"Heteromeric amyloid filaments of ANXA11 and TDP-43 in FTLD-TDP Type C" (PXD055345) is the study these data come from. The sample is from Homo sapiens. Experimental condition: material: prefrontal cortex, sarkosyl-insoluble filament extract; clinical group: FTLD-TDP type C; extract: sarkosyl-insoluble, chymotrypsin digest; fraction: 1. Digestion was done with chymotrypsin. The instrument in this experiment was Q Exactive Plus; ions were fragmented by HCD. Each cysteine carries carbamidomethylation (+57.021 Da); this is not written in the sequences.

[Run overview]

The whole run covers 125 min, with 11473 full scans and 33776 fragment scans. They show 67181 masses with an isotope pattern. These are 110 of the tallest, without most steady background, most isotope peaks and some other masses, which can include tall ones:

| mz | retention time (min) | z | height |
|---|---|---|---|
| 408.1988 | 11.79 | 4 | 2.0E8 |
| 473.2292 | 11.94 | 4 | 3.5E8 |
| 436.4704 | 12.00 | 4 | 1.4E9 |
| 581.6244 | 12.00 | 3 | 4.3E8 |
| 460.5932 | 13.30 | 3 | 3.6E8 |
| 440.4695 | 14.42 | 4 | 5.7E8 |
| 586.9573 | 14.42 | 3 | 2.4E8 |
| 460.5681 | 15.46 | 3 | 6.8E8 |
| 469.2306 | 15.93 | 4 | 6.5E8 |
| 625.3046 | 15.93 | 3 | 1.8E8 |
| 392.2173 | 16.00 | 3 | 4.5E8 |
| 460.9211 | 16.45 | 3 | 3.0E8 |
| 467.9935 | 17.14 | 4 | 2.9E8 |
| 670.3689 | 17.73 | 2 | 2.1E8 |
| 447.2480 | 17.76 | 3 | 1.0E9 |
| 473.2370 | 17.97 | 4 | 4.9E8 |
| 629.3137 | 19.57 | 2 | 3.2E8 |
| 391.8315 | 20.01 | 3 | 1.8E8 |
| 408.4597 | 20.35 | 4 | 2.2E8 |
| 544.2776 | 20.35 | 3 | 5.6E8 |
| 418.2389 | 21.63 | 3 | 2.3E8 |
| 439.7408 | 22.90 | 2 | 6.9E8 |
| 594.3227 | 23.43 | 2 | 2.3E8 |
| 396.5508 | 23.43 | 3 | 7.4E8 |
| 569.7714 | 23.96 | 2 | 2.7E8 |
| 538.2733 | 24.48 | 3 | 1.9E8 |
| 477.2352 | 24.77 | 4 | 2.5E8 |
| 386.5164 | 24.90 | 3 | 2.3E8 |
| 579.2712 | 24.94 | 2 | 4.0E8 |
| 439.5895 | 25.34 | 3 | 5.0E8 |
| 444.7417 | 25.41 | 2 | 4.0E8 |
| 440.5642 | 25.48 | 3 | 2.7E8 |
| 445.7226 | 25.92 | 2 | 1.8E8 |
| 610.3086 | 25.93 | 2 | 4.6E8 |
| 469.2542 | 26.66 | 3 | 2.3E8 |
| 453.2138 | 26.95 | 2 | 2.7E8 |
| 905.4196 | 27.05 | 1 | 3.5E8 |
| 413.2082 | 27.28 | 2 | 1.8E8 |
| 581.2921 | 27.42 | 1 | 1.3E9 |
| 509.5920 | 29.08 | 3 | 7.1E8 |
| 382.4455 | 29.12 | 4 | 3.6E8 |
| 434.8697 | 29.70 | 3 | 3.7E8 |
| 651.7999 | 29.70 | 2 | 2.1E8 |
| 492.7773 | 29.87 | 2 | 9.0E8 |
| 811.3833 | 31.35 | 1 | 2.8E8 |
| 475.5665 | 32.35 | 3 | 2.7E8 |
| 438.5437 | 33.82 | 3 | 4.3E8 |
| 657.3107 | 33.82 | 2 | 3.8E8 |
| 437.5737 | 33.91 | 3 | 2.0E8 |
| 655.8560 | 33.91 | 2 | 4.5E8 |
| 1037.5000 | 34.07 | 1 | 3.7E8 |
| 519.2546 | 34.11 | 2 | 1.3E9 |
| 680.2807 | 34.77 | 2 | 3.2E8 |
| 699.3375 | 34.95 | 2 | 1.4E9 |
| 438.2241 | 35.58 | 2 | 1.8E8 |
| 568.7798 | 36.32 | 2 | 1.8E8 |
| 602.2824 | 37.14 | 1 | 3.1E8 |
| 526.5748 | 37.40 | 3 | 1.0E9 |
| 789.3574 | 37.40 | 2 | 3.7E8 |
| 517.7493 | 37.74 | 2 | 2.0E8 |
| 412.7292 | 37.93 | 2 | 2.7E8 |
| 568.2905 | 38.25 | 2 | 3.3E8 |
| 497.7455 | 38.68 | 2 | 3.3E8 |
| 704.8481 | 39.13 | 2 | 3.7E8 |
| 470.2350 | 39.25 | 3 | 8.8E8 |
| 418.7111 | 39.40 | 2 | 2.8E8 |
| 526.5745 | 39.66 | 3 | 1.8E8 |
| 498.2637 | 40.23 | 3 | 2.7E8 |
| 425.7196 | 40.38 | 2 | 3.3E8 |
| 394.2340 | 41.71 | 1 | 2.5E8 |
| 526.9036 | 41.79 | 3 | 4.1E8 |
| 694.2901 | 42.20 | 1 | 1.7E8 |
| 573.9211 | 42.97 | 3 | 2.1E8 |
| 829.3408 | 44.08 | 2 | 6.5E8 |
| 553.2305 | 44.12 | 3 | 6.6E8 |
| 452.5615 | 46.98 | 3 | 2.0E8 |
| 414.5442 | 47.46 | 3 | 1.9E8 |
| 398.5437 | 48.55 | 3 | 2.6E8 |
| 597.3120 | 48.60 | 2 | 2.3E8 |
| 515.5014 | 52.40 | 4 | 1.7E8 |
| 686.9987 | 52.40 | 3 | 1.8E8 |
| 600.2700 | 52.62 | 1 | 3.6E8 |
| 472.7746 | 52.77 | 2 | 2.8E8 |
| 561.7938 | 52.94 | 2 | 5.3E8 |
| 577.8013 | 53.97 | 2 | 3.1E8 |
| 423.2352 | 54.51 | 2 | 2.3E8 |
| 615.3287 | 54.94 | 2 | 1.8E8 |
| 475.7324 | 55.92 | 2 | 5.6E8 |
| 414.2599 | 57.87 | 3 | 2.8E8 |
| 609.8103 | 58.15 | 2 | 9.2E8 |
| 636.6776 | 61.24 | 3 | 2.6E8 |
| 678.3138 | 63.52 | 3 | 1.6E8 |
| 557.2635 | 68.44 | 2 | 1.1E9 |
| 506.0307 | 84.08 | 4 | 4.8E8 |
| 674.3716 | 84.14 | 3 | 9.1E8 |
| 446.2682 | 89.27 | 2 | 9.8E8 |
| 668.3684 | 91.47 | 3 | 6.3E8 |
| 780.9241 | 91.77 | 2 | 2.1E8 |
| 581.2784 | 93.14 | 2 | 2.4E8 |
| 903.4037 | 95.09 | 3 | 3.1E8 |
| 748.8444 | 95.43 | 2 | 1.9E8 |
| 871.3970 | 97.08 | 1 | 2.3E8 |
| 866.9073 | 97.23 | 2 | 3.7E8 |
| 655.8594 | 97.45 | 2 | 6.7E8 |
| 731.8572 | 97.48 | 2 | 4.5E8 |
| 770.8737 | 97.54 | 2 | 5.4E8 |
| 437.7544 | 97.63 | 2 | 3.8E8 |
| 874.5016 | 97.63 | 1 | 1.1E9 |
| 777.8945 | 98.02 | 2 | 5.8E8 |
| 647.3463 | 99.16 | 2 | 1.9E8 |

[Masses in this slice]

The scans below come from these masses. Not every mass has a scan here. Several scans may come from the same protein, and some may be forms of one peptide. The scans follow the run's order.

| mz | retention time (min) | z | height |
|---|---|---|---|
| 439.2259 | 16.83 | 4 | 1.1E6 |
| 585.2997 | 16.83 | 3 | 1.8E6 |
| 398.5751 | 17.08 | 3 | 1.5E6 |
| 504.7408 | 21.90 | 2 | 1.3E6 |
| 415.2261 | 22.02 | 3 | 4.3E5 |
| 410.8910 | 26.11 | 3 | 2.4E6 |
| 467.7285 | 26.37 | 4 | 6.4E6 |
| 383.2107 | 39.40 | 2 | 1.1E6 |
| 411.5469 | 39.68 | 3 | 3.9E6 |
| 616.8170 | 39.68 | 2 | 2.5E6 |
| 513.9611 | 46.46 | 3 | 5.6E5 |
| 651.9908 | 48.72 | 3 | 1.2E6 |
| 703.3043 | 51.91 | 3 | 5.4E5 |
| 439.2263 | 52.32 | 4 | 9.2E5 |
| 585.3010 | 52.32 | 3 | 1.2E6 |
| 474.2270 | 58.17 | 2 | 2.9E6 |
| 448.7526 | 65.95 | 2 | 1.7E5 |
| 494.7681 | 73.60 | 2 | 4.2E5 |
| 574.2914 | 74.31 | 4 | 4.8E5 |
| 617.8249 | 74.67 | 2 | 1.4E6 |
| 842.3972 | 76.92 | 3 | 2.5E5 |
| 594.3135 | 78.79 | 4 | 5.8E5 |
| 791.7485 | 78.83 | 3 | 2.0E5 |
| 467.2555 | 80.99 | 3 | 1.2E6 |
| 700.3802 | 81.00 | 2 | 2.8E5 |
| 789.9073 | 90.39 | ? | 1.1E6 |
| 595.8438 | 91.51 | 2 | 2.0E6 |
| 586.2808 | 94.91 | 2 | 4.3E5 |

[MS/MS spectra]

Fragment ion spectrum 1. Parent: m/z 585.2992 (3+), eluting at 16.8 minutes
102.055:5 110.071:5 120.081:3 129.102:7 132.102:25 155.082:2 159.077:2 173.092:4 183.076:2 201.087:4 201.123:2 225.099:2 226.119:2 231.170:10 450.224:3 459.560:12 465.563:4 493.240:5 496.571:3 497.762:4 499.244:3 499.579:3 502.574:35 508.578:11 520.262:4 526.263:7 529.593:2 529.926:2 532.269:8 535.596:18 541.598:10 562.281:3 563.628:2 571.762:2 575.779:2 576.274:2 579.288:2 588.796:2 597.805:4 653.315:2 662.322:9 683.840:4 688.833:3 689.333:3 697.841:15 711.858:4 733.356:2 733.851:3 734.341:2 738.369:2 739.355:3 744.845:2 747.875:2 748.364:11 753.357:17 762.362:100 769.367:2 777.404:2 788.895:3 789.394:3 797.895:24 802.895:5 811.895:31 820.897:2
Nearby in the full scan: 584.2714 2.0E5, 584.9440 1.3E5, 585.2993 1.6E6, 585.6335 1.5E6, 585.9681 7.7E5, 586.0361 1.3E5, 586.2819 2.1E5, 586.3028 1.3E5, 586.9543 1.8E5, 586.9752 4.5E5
Interpreted peaks:
132.102: y(1)
231.170: y(2)
777.404: y(13)++
201.087: b(2)
597.805: b(10)++
662.322: b(11)++
697.841: b(12)++
762.362: b(13)++
811.895: b(14)++
183.076: b(2)-H2O
520.262: b(9)-H2O++
588.796: b(10)-H2O++
653.315: b(11)-H2O++
688.833: b(12)-H2O++
689.333: b(12)-NH3++
753.357: b(13)-H2O++
802.895: b(14)-H2O++
102.055: a(1)
173.092: a(2)
225.099: int. SH
110.071: immonium H
Proposed peptide: EAAEERRKSHEAEVL [probable]
From: Stathmin (STMN1, P16949)

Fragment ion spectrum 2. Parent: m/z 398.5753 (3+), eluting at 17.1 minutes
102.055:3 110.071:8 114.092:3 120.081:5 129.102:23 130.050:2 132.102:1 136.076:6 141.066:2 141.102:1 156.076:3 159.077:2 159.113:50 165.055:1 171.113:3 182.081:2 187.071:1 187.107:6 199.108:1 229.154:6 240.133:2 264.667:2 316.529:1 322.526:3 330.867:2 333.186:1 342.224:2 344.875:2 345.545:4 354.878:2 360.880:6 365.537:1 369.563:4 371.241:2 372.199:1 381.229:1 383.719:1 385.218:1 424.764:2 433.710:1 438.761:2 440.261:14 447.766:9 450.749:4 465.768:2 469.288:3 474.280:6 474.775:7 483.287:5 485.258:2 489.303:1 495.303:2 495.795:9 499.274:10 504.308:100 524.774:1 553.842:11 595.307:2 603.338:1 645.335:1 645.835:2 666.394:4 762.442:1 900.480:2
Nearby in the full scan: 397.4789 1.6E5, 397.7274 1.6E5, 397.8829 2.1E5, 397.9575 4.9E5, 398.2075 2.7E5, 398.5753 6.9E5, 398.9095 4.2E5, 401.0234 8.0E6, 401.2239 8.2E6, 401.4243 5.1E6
Interpreted peaks:
132.102: y(1)
229.154: y(2)
666.394: y(6)
440.261: y(8)++
504.308: y(9)++
553.842: y(10)++
369.563: y(10)+++
187.107: b(2)
264.667: b(5)++
483.287: b(9)++
114.092: y(1)-H2O
495.303: y(9)-H2O++
495.795: y(9)-NH3++
474.280: b(9)-H2O++
474.775: b(9)-NH3++
159.113: a(2)
342.224: int. KGR
Proposed peptide: SVKGRPRPSPL [secure]
From: Inverted formin-2 (INF2, Q27J81)

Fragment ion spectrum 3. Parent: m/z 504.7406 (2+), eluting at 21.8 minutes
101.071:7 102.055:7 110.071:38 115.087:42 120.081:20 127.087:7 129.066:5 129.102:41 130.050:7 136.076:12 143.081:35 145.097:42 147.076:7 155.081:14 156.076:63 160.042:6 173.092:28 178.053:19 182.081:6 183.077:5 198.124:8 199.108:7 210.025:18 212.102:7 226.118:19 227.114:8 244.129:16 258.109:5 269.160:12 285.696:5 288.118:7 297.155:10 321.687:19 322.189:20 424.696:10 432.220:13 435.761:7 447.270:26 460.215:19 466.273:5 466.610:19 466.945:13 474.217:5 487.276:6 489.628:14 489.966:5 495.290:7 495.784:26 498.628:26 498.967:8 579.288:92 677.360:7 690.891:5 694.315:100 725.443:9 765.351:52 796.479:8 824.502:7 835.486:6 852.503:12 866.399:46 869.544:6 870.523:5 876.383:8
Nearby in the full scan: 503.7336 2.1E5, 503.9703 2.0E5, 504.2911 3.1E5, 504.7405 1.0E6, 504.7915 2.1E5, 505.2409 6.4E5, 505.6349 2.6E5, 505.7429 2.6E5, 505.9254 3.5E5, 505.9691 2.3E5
Interpreted peaks:
147.076: y(1)
432.220: y(3)
579.288: y(4)
694.315: y(5)
765.351: y(6)
866.399: y(7)
143.081: b(2)
244.129: b(3)
129.066: y(1)-H2O
130.050: y(1)-NH3
258.109: y(2)-H2O
424.696: y(7)-H2O++
460.215: y(8)-H2O++
226.118: b(3)-H2O
297.155: b(4)-H2O
115.087: a(2)
145.097: int. AT-CO
155.081: int. AT-H2O
173.092: int. AT
288.118: int. TAD
101.071: immonium Q
102.055: immonium E
120.081: immonium F
Proposed peptide: AATADFREQ [secure]
From: Ras-related protein Ral-A (RALA, P11233)

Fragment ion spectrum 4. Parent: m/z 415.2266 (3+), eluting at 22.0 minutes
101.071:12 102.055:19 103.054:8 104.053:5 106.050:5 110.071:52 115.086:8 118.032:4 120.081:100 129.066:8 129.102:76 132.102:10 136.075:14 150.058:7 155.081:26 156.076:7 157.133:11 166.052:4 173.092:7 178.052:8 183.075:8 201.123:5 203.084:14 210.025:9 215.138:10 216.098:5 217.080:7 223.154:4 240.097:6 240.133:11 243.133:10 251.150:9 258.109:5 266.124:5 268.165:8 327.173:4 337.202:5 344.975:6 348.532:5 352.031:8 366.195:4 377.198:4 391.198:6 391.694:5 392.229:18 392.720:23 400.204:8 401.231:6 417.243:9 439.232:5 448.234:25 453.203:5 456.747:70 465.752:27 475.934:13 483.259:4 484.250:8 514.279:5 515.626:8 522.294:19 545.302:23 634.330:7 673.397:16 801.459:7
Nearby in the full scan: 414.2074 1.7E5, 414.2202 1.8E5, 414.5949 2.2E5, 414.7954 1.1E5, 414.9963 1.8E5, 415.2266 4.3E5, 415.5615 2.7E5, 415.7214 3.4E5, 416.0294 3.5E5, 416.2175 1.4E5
Interpreted peaks:
132.102: y(1)
417.243: y(3)
545.302: y(4)
673.397: y(5)
337.202: y(5)++
801.459: y(6)
401.231: y(6)++
465.752: y(7)++
522.294: y(8)++
348.532: y(8)+++
243.133: y(2)-H2O
392.229: y(6)-H2O++
392.720: y(6)-NH3++
456.747: y(7)-H2O++
183.075: b(2)-H2O
483.259: b(8)-H2O++
102.055: a(1)
173.092: a(2)
101.071: immonium Q
Proposed peptide: EAIEQKQREL [secure]
From: Inverted formin-2 (INF2, Q27J81)

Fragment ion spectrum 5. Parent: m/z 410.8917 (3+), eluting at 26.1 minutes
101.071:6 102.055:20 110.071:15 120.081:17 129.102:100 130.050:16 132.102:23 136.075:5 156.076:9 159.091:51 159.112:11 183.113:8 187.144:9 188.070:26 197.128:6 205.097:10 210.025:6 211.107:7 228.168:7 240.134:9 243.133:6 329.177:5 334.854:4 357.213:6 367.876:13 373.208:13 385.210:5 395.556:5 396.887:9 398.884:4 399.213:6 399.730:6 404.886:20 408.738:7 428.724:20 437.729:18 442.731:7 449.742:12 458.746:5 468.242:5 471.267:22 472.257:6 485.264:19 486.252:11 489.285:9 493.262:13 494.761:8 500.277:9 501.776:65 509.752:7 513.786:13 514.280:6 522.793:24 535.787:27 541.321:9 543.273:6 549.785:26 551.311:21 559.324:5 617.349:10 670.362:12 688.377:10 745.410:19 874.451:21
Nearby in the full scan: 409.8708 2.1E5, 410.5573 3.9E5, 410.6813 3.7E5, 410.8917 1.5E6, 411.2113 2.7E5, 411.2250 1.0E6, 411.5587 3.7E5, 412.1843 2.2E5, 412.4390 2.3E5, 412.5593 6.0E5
Interpreted peaks:
205.097: y(1)
617.349: y(4)
745.410: y(6)
373.208: y(6)++
874.451: y(7)
437.729: y(7)++
501.776: y(8)++
334.854: y(8)+++
551.311: y(9)++
367.876: y(9)+++
130.050: b(1)
357.213: b(3)
486.252: b(4)
543.273: b(5)
449.742: b(8)++
513.786: b(9)++
428.724: y(7)-H2O++
493.262: y(8)-NH3++
211.107: b(2)-H2O
468.242: b(4)-H2O
102.055: a(1)
404.886: precursor-H2O+++
228.168: int. VK
101.071: immonium Q
159.091: immonium W
Proposed peptide: (+42.01)-SVKEGAQRKW [secure]
From: Inverted formin-2 (INF2, Q27J81)

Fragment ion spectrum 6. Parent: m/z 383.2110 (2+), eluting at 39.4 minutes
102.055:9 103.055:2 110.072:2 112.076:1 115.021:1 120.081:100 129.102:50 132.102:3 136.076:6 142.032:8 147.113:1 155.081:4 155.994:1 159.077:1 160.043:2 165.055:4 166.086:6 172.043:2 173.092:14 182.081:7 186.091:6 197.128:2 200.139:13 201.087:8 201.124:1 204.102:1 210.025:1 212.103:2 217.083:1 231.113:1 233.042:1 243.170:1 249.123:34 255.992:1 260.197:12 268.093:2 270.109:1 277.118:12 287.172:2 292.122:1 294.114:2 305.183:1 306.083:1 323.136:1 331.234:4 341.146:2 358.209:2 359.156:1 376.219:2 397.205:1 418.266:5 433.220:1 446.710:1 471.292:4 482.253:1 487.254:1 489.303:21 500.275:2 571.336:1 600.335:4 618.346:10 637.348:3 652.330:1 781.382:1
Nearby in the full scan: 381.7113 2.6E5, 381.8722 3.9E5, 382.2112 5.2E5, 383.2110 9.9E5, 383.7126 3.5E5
Interpreted peaks:
147.113: y(1)
260.197: y(2)
418.266: y(4)
489.303: y(5)
618.346: y(6)
277.118: b(2)
129.102: y(1)-H2O
243.170: y(2)-NH3
201.124: y(4)-NH3++
471.292: y(5)-H2O
600.335: y(6)-H2O
249.123: a(2)
159.077: int. AS
173.092: int. EA-CO
201.087: int. EA
359.156: int. EAAS
102.055: immonium E
120.081: immonium F
Proposed peptide: FEAASIK [favoured]; FEASAKL [outside chance]
More than one peptide fits the precursor and some of the fragments.

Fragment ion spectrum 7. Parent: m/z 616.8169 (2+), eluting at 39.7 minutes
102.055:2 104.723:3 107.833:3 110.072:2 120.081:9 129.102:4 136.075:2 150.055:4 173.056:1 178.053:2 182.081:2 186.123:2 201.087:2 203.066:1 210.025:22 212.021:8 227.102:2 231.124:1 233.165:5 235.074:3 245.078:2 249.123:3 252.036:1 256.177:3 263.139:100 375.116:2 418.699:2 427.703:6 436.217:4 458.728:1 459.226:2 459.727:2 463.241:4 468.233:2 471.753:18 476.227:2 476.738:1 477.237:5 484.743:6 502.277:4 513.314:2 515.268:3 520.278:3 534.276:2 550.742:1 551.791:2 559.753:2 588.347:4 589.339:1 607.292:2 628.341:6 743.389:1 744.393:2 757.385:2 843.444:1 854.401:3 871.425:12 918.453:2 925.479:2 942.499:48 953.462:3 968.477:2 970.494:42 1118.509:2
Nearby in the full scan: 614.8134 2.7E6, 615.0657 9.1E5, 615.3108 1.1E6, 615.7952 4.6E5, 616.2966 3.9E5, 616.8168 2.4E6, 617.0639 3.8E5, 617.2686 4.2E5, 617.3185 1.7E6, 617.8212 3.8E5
Interpreted peaks:
263.139: y(2)
256.177: b(2)
513.314: b(4)
628.341: b(5)
757.385: b(6)
871.425: b(7)
436.217: b(7)++
970.494: b(8)
534.276: b(9)++
459.226: y(4)-NH3
854.401: b(7)-NH3
427.703: b(7)-NH3++
953.462: b(8)-NH3
477.237: b(8)-NH3++
942.499: a(8)
245.078: int. ED
102.055: immonium E
120.081: immonium F
Proposed peptide: RVKEDENVPF [secure]
From: Ras-related protein Ral-A (RALA, P11233)

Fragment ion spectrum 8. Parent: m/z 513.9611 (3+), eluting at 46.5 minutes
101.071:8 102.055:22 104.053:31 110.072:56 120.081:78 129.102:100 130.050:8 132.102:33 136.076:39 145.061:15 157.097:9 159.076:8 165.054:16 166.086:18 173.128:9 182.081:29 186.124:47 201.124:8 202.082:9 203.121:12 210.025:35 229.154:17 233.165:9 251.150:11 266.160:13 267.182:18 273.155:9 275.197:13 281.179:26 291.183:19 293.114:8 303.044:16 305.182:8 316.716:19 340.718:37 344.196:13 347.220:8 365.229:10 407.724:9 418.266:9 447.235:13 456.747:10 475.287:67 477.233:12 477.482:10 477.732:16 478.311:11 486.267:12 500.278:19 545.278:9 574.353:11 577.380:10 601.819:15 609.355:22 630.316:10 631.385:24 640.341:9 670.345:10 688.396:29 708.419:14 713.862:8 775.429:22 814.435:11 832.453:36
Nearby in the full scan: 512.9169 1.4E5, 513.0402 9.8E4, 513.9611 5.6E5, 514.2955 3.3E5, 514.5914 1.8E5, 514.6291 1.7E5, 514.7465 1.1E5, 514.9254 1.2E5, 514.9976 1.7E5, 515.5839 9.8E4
Interpreted peaks:
132.102: y(1)
418.266: y(4)
475.287: y(5)
574.353: y(6)
631.385: y(7)
688.396: y(8)
775.429: y(9)
832.453: y(10)
266.160: b(2)
365.229: b(3)
478.311: b(4)
609.355: b(5)
305.182: b(5)++
708.419: b(6)
201.124: y(4)-NH3++
814.435: y(10)-H2O
407.724: y(10)-H2O++
347.220: b(3)-H2O
202.082: int. GSG
273.155: int. GKS
104.053: immonium M
110.072: immonium H
Proposed peptide: HKVIMVGSGGVGKSAL [secure]
From: Ras-related protein Ral-A (RALA, P11233) (or a close relative)

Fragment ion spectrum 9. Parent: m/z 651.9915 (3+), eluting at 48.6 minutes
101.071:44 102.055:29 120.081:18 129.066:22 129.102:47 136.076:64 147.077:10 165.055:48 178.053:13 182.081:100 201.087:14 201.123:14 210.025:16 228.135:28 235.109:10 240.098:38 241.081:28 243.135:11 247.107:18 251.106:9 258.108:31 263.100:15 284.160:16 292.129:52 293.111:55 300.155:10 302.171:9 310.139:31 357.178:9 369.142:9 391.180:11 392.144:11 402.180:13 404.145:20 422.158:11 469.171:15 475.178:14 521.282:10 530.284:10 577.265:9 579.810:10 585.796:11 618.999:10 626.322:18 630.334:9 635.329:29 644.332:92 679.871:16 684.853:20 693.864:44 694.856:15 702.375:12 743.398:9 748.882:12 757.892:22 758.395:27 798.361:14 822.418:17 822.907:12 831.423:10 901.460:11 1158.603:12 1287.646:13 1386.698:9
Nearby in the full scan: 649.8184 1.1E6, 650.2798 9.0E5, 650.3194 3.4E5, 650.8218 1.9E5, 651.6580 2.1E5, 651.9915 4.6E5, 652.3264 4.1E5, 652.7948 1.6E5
Interpreted peaks:
182.081: y(1)
310.139: y(2)
644.332: b(5)
743.398: b(6)
901.460: b(8)
1158.603: b(11)
579.810: b(11)++
1287.646: b(12)
1386.698: b(13)
693.864: b(13)++
757.892: b(14)++
822.418: b(15)++
292.129: y(2)-H2O
293.111: y(2)-NH3
422.158: y(3)-NH3
626.322: b(5)-H2O
635.329: b(12)-H2O++
684.853: b(13)-H2O++
748.882: b(14)-H2O++
102.055: a(1)
201.087: int. AE
228.135: int. VQ
240.098: int. QE-H2O
258.108: int. QE
300.155: int. VAE
357.178: int. EVQ
101.071: immonium Q
136.076: immonium Y
758.395: b(14)++ isotope
Proposed peptide: ETERKVSASVAEVQEQY with an M+1 precursor [secure]
From: Inverted formin-2 (INF2, Q27J81)

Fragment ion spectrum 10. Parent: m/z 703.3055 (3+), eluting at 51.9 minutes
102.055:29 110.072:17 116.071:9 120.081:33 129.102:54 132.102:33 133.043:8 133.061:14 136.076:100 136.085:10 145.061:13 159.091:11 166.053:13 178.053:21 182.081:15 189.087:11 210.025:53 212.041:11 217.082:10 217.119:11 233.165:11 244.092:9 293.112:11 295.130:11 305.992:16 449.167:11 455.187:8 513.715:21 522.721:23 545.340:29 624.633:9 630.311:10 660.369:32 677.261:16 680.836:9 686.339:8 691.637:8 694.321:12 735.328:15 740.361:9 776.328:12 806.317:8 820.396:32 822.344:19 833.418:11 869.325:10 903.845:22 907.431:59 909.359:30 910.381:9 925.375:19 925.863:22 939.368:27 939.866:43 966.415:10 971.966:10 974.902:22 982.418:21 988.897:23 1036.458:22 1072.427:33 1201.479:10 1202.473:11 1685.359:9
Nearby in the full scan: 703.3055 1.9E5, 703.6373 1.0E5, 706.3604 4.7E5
Interpreted peaks:
132.102: y(1)
545.340: y(5)
660.369: y(6)
820.396: y(7)
907.431: y(8)
1036.458: y(9)
982.418: y(17)++
145.061: b(2)
822.344: b(8)
909.359: b(9)
455.187: b(9)++
1072.427: b(10)
1201.479: b(11)
903.845: b(16)++
939.368: b(17)++
988.897: b(18)++
189.087: int. ES-CO
217.082: int. ES
244.092: int. GGE
293.112: int. YE
102.055: immonium E
133.043: immonium C(cam)
136.076: immonium Y
939.866: b(17)++ isotope
1202.473: b(11) isotope
Proposed peptide: GSGGERYDSYESCDSRAVL [secure]
From: A-kinase anchor protein 8-like (AKAP8L, Q9ULX6)

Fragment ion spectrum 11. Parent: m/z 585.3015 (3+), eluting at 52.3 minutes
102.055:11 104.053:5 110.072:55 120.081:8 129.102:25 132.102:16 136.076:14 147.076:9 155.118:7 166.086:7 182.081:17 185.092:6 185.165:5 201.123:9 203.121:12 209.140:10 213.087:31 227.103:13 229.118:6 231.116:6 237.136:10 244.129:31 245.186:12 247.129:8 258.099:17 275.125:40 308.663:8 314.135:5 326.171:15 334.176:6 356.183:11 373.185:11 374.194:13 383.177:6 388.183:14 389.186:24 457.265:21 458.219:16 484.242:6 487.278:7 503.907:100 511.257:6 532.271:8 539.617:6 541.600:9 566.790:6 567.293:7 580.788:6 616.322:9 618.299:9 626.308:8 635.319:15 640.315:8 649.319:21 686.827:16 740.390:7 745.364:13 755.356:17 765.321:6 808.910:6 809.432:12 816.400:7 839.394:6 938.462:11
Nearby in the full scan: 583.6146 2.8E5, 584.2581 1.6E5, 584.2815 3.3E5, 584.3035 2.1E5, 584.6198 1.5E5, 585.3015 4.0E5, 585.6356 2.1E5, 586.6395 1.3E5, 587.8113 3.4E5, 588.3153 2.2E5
Interpreted peaks:
132.102: y(1)
245.186: y(2)
457.265: y(4)
740.390: y(13)++
808.910: y(14)++
539.617: y(14)+++
275.125: b(2)
374.194: b(3)
487.278: b(4)
616.322: b(5)
308.663: b(5)++
745.364: b(6)
373.185: b(6)++
816.400: b(7)
580.788: b(10)++
649.319: b(11)++
755.356: b(13)++
356.183: b(3)-H2O
640.315: b(11)-H2O++
247.129: a(2)
326.171: int. PDL
102.055: immonium E
110.072: immonium H
Proposed peptide: HHVLEEAEKSHPDLL [secure]
From: Inverted formin-2 (INF2, Q27J81)

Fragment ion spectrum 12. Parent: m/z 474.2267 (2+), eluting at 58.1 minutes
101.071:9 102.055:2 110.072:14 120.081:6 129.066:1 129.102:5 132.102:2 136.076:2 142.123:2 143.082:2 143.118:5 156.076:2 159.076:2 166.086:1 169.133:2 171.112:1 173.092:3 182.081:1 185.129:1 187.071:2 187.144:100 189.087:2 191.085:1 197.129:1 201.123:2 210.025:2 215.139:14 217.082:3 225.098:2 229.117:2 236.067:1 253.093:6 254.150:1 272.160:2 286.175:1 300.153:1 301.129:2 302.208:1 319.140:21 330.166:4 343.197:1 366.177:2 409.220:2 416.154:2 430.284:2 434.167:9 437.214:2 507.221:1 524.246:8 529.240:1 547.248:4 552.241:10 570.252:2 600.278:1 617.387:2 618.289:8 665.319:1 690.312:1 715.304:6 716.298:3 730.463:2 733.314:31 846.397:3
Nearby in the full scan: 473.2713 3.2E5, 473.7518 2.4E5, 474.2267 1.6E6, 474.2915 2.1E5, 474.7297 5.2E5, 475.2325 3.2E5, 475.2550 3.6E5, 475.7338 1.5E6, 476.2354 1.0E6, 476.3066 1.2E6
Interpreted peaks:
182.081: y(1)
319.140: y(2)
434.167: y(3)
547.248: y(4)
618.289: y(5)
733.314: y(6)
846.397: y(7)
215.139: b(2)
330.166: b(3)
301.129: y(2)-H2O
416.154: y(3)-H2O
529.240: y(4)-H2O
600.278: y(5)-H2O
715.304: y(6)-H2O
197.129: b(2)-H2O
187.144: a(2)
159.076: int. DA-CO
185.129: int. AL
187.071: int. DA
201.123: int. LD-CO
225.098: int. DH-CO
229.117: int. LD
253.093: int. DH
300.153: int. LDA
366.177: int. LDH
437.214: int. ALDH
110.072: immonium H
136.076: immonium Y
Proposed peptide: TLDALDHY [secure]
From: Inverted formin-2 (INF2, Q27J81)

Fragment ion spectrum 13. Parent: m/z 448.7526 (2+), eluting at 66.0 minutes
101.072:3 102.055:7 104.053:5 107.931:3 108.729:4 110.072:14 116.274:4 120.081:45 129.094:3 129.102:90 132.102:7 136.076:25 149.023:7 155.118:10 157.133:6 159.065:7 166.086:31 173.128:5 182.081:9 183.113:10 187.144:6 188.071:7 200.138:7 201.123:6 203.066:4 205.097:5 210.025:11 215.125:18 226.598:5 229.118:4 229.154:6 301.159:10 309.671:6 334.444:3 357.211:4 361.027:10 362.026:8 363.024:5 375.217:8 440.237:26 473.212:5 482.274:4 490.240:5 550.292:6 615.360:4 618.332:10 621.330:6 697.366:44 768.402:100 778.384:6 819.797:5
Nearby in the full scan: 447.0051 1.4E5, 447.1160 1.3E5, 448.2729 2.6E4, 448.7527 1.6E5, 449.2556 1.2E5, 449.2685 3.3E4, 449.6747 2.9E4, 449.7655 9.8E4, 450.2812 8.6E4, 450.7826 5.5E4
Interpreted peaks:
166.086: y(1)
550.292: y(4)
697.366: y(5)
768.402: y(6)
200.138: b(2)
618.332: b(5)
309.671: b(5)++
183.113: b(2)-NH3
301.159: b(5)-NH3++
357.211: b(6)-H2O++
440.237: precursor-NH3++
201.123: int. DL-CO
229.118: int. DL
490.240: int. AFRD
120.081: immonium F
Proposed peptide: KAFRDLF [favoured]; KADRFLF [outside chance]
More than one peptide fits the precursor and some of the fragments.
From: Inverted formin-2 (INF2, Q27J81), if the peptide is right

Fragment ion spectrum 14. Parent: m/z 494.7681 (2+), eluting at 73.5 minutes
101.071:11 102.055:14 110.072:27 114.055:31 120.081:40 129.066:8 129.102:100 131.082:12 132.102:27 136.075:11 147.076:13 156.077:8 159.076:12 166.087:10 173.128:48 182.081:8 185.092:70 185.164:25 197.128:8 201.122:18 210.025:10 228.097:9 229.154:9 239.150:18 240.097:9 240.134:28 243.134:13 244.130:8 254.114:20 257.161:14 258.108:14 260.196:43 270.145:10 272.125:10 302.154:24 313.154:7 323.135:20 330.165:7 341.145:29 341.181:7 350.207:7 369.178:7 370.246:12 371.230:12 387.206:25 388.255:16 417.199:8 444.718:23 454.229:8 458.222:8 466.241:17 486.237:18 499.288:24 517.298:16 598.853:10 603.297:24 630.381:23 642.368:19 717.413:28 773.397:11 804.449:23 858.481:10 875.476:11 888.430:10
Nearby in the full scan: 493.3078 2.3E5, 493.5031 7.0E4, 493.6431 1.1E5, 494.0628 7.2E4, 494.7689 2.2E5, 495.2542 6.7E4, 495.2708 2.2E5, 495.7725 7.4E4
Interpreted peaks:
132.102: y(1)
260.196: y(2)
388.255: y(3)
517.298: y(4)
630.381: y(5)
717.413: y(6)
804.449: y(7)
875.476: y(8)
114.055: b(1)
185.092: b(2)
272.125: b(3)
370.246: y(3)-H2O
371.230: y(3)-NH3
499.288: y(4)-H2O
350.207: y(6)-H2O++
254.114: b(3)-H2O
341.145: b(4)-H2O
454.229: b(5)-H2O
244.130: a(3)
330.165: int. SLE
417.199: int. SSLE
458.222: int. SLEQ
101.071: immonium Q
102.055: immonium E
Proposed peptide: (+42.01)-AASSLEQKL [secure]
From: Dual specificity mitogen-activated protein kinase kinase 7 (MAP2K7, O14733)

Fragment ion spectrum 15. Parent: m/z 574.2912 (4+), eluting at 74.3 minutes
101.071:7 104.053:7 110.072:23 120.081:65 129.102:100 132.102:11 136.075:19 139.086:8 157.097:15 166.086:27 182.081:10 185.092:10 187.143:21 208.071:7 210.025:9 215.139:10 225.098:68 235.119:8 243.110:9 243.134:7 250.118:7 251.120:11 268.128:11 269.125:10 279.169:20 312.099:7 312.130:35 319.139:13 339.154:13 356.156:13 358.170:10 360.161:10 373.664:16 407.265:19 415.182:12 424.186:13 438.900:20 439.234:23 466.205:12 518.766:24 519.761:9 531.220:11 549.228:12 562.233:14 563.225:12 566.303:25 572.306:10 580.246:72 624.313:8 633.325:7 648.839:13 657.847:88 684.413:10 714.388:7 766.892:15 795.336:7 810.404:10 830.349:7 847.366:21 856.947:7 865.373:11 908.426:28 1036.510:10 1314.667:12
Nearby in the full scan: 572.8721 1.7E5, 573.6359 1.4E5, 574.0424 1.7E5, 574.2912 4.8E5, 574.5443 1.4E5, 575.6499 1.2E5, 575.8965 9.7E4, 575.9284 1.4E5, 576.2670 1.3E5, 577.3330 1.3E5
Interpreted peaks:
166.086: y(1)
279.169: y(2)
407.265: y(3)
657.847: y(11)++
438.900: y(11)+++
714.388: y(12)++
856.947: y(15)++
225.098: b(2)
312.130: b(3)
466.205: b(5)
580.246: b(6)
339.154: b(7)++
865.373: b(9)
648.839: y(11)-H2O++
562.233: b(6)-H2O
563.225: b(6)-NH3
373.664: b(8)-H2O++
847.366: b(9)-H2O
424.186: b(9)-H2O++
157.097: int. SP-CO
185.092: int. SP
187.143: int. TI-CO
215.139: int. TI
269.125: int. PGN
356.156: int. SPGN
104.053: immonium M
110.072: immonium H
120.081: immonium F
439.234: y(11)+++ isotope
Proposed peptide: SHSPGNPSTIPMKDHDAIKLF with an M+2 precursor [secure]
From: CUGBP Elav-like family member 4 (CELF4, Q9BZC1)

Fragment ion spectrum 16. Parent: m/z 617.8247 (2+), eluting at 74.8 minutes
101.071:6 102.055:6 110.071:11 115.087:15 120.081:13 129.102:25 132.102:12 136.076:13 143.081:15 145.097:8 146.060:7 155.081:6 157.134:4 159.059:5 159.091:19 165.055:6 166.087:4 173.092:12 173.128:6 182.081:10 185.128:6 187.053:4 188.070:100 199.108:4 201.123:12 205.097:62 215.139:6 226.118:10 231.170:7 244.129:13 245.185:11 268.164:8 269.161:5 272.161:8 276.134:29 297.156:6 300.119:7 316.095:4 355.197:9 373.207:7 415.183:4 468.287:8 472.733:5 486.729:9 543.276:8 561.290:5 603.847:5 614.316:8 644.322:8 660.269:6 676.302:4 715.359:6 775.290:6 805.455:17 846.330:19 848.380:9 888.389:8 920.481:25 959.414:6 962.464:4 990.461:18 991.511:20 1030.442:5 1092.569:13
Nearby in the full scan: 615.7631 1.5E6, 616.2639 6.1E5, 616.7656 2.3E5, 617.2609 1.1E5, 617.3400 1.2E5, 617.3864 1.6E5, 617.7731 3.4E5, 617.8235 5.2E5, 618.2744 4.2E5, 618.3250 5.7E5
Relative to scan 3, the neutral mass is about 226.17 Da heavier. Recurring here: that scan's b(2) and b(3). Moved by the same mass: that scan's y(4) to 805.455 (y(6) here), y(5) to 920.481 (y(7) here), y(6) to 991.511 (y(8) here), y(7) to 1092.569 (y(9) here).
Interpreted peaks:
132.102: y(1)
245.185: y(2)
805.455: y(6)
920.481: y(7)
991.511: y(8)
1092.569: y(9)
143.081: b(2)
244.129: b(3)
990.461: b(9)
226.118: b(3)-H2O
297.156: b(4)-H2O
486.729: b(9)-H2O++
543.276: b(10)-H2O++
115.087: a(2)
962.464: a(9)
101.071: immonium Q
102.055: immonium E
120.081: immonium F
Proposed peptide: AATADFREQIL [secure]
From: Ras-related protein Ral-A (RALA, P11233)

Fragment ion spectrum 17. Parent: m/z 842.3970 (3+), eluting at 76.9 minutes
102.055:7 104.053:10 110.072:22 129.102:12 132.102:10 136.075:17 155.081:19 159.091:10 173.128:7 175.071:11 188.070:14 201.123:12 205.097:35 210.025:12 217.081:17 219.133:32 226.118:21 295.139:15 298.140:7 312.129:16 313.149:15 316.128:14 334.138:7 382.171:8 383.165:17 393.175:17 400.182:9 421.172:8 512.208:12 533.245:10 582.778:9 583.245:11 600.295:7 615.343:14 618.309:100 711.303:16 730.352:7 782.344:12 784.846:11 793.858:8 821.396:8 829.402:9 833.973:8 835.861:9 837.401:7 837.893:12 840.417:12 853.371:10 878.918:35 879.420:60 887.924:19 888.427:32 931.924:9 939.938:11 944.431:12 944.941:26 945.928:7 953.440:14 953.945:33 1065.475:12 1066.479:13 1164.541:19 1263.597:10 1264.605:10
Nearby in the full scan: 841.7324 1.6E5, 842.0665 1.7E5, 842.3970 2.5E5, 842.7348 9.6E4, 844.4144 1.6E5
Interpreted peaks:
132.102: y(1)
219.133: y(2)
618.309: y(7)
1065.475: y(11)
175.071: b(2)
312.129: b(3)
383.165: b(4)
512.208: b(5)
583.245: b(6)
711.303: b(7)
782.344: b(8)
853.371: b(9)
730.352: b(15)++
837.893: b(17)++
888.427: b(18)++
953.945: b(19)++
1066.479: b(22)++
201.123: y(2)-H2O
600.295: y(7)-H2O
879.420: b(18)-H2O++
944.941: b(19)-H2O++
155.081: int. PG
226.118: int. PGA
313.149: int. PGAS
400.182: int. AEAQ
102.055: immonium E
104.053: immonium M
110.072: immonium H
Proposed peptide: SSHAEAQAAIN(+0.98)ALHGSQTMPGASSSL with an M+1 precursor [probable]
From: CUGBP Elav-like family member 4 (CELF4, Q9BZC1)

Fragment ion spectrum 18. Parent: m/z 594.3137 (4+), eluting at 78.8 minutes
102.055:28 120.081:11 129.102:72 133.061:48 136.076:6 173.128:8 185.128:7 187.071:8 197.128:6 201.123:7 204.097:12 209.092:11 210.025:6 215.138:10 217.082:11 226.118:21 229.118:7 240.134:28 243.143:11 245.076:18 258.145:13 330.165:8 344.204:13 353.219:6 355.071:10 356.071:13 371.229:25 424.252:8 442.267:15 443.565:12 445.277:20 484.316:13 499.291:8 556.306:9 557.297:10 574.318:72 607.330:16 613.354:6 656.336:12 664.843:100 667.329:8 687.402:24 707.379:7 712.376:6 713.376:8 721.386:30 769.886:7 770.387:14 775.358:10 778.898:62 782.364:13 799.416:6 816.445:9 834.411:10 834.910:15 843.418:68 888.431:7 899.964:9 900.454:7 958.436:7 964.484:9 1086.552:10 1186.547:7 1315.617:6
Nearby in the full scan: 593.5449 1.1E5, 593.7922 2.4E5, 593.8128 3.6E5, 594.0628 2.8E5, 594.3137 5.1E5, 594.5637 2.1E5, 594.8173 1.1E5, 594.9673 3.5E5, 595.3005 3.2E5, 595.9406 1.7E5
Interpreted peaks:
133.061: y(1)
204.097: y(2)
445.277: y(4)
574.318: y(5)
687.402: y(6)
344.204: y(6)++
816.445: y(7)
243.143: b(2)
499.291: b(8)++
607.330: b(10)++
664.843: b(11)++
443.565: b(11)+++
721.386: b(12)++
778.898: b(13)++
843.418: b(14)++
899.964: b(15)++
964.484: b(16)++
187.071: y(2)-NH3
556.306: y(5)-H2O
557.297: y(5)-NH3
799.416: y(7)-NH3
226.118: b(2)-NH3
656.336: b(11)-NH3++
712.376: b(12)-H2O++
769.886: b(13)-H2O++
770.387: b(13)-NH3++
834.411: b(14)-H2O++
834.910: b(14)-NH3++
185.128: int. IA
201.123: int. LD-CO
217.082: int. DT
229.118: int. LD
240.134: int. EK-H2O
245.076: int. DE
258.145: int. EK
330.165: int. LDT
353.219: int. KIE-H2O
371.229: int. KIE
442.267: int. EKIA
102.055: immonium E
Proposed peptide: NKKIERLDTDDLDEIEKIAN with an M+2 precursor [secure]
From: ATP-dependent RNA helicase DDX19A (DDX19A, Q9NUU7) (or a close relative)

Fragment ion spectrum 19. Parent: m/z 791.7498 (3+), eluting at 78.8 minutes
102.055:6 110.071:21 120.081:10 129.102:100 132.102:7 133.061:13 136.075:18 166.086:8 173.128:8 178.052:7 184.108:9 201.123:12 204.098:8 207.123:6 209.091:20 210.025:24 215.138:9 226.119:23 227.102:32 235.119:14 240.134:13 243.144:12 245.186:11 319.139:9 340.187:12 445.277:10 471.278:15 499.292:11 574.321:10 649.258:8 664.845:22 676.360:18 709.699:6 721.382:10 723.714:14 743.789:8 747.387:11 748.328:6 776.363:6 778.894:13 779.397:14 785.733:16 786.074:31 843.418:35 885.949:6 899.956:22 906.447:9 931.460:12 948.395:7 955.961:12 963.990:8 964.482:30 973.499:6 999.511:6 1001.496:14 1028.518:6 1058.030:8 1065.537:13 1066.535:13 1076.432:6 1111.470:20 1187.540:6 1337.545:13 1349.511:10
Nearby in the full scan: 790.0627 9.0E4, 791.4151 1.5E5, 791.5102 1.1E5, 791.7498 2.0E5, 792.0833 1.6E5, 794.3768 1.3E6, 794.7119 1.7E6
Interpreted peaks:
133.061: y(1)
204.098: y(2)
445.277: y(4)
574.321: y(5)
931.460: y(8)
1001.496: y(17)++
1065.537: y(18)++
243.144: b(2)
499.292: b(8)++
664.845: b(11)++
721.382: b(12)++
778.894: b(13)++
843.418: b(14)++
899.956: b(15)++
964.482: b(16)++
1028.518: b(17)++
226.119: b(2)-NH3
955.961: b(16)-NH3++
785.733: precursor-NH3+++
102.055: immonium E
779.397: b(13)++ isotope
786.074: precursor-NH3+++ isotope
Proposed peptide: NKKIERLDTDDLDEIEKIAN with an M+1 precursor [secure]
From: ATP-dependent RNA helicase DDX19A (DDX19A, Q9NUU7) (or a close relative)

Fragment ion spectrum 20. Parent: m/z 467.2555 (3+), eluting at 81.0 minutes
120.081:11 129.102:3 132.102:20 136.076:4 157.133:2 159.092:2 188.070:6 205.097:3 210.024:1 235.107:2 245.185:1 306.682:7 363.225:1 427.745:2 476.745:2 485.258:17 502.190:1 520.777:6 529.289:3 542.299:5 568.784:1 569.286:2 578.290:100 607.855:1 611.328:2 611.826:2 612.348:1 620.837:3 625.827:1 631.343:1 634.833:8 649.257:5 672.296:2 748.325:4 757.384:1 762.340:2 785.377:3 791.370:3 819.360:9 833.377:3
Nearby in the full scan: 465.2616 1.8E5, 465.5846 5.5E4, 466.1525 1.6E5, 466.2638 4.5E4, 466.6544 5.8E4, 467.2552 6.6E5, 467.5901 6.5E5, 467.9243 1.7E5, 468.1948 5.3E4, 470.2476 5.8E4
Interpreted peaks:
132.102: y(1)
245.185: y(2)
306.682: b(5)++
363.225: b(6)++
427.745: b(7)++
485.258: b(8)++
520.777: b(9)++
578.290: b(10)++
634.833: b(11)++
476.745: b(8)-NH3++
569.286: b(10)-H2O++
625.827: b(11)-H2O++
Proposed peptide: ARLRDLEDADLL [secure]
From: Inverted formin-2 (INF2, Q27J81)

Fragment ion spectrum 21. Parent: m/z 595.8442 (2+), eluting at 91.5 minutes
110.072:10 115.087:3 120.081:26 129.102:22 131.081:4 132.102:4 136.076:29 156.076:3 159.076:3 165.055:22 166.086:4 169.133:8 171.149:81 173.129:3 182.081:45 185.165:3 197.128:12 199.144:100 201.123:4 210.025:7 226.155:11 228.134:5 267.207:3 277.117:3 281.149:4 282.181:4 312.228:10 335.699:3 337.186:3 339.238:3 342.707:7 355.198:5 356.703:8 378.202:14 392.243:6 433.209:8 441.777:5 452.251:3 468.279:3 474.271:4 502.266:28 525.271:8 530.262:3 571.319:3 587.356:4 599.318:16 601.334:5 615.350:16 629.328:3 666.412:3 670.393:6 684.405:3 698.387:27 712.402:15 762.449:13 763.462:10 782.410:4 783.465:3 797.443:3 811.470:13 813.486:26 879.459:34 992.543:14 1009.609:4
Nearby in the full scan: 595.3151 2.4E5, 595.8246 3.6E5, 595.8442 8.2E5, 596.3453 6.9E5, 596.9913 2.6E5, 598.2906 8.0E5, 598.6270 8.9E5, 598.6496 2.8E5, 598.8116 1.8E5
Interpreted peaks:
182.081: y(1)
281.149: y(2)
378.202: y(3)
525.271: y(4)
782.410: y(6)
879.459: y(7)
992.543: y(8)
199.144: b(2)
312.228: b(3)
666.412: b(6)
813.486: b(7)
1009.609: b(9)
171.149: a(2)
169.133: int. PV-CO
197.128: int. PV
226.155: int. PK
277.117: int. EF
337.186: int. PKE-H2O
339.238: int. LPK
355.198: int. PKE
468.279: int. LPKE
502.266: int. PKEF
599.318: int. PKEFP
698.387: int. PKEFPV
120.081: immonium F
136.076: immonium Y
Proposed peptide: VVLPKEFPVY [secure]
From: Protein Niban 1 (NIBAN1, Q9BZQ8)

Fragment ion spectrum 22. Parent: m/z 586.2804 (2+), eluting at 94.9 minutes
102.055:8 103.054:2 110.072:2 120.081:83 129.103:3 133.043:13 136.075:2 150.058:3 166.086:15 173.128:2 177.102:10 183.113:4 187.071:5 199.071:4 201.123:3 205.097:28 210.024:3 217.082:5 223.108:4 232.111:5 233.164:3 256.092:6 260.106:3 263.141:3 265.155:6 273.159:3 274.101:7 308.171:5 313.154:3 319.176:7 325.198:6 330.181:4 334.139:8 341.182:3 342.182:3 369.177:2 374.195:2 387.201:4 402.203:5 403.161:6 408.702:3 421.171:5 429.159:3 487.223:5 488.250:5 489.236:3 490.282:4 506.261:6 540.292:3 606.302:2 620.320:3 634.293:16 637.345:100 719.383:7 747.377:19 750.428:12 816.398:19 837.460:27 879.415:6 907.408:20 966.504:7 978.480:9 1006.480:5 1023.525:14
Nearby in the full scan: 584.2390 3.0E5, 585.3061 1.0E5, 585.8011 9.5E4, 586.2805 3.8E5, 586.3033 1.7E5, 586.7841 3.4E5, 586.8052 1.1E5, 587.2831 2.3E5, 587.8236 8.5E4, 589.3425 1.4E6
Interpreted peaks:
166.086: y(1)
265.155: y(2)
487.223: b(5)
634.293: b(6)
747.377: b(7)
374.195: b(7)++
907.408: b(8)
1006.480: b(9)
606.302: a(6)
719.383: a(7)
879.415: a(8)
978.480: a(9)
256.092: int. SGE-H2O
274.101: int. SGE
334.139: int. EGF
102.055: immonium E
120.081: immonium F
133.043: immonium C(cam)
Proposed peptide: RSGEGFLCVF [secure]
From: Ras-related protein Ral-A (RALA, P11233)

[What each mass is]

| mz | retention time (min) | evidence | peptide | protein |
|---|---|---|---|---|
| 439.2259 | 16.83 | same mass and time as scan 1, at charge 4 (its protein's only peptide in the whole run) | EAAEERRKSHEAEVL | STMN1 (rests on one peptide) |
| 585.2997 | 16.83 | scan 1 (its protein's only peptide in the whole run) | EAAEERRKSHEAEVL | STMN1 (rests on one peptide) |
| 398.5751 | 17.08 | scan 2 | SVKGRPRPSPL | INF2 |
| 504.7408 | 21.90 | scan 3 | AATADFREQ | RALA |
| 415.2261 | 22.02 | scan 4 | EAIEQKQREL | INF2 |
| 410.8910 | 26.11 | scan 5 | (+42.01)-SVKEGAQRKW | INF2 |
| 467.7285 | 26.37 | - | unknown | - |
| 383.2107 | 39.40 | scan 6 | FEAASIK (uncertain) | - |
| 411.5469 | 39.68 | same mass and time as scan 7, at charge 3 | RVKEDENVPF | RALA |
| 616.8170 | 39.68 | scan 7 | RVKEDENVPF | RALA |
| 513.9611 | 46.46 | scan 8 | HKVIMVGSGGVGKSAL | RALA (or a close relative) |
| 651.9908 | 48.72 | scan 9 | ETERKVSASVAEVQEQY with an M+1 precursor | INF2 |
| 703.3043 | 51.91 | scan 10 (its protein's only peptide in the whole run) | GSGGERYDSYESCDSRAVL | AKAP8L (rests on one peptide) |
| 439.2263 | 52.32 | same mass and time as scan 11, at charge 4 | HHVLEEAEKSHPDLL | INF2 |
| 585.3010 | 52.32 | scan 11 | HHVLEEAEKSHPDLL | INF2 |
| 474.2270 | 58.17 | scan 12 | TLDALDHY | INF2 |
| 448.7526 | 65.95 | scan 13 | KAFRDLF (uncertain) | INF2, if the peptide is right |
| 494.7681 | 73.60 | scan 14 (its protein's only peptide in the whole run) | (+42.01)-AASSLEQKL | MAP2K7 (rests on one peptide) |
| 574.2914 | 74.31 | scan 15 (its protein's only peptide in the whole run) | SHSPGNPSTIPMKDHDAIKLF with an M+2 precursor | CELF4 (rests on one peptide) |
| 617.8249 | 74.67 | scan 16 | AATADFREQIL | RALA |
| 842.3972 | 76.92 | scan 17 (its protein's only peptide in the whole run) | SSHAEAQAAIN(+0.98)ALHGSQTMPGASSSL with an M+1 precursor | CELF4 (rests on one peptide) |
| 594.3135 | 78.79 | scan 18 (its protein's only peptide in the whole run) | NKKIERLDTDDLDEIEKIAN with an M+2 precursor | DDX19A (or a close relative) (rests on one peptide) |
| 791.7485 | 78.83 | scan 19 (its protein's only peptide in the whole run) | NKKIERLDTDDLDEIEKIAN with an M+1 precursor | DDX19A (or a close relative) (rests on one peptide) |
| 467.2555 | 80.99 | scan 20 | ARLRDLEDADLL | INF2 |
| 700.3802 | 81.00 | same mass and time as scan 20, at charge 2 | ARLRDLEDADLL | INF2 |
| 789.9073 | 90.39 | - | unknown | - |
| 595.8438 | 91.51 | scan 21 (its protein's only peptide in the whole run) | VVLPKEFPVY | NIBAN1 (rests on one peptide) |
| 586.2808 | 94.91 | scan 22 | RSGEGFLCVF | RALA |

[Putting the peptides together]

- Scans 2, 4, 5, 9, 11, 12 and 20: 7 peptides of Inverted formin-2 (INF2, Q27J81). These scans cover residues 2-11, 161-168, 231-242, 343-353, 802-816, 849-865 and 884-893 of its 1249 residues. Scan 13 may belong here too.
- Scans 3, 7, 8, 16 and 22: 5 peptides of Ras-related protein Ral-A (RALA, P11233). These scans cover residues 15-30, 84-93 and 102-122 of its 206 residues. 1 of the peptides could also come from a close relative.
- Scans 15 and 17: 2 peptides of CUGBP Elav-like family member 4 (CELF4, Q9BZC1). These scans cover residues 37-57 and 200-225 of its 486 residues.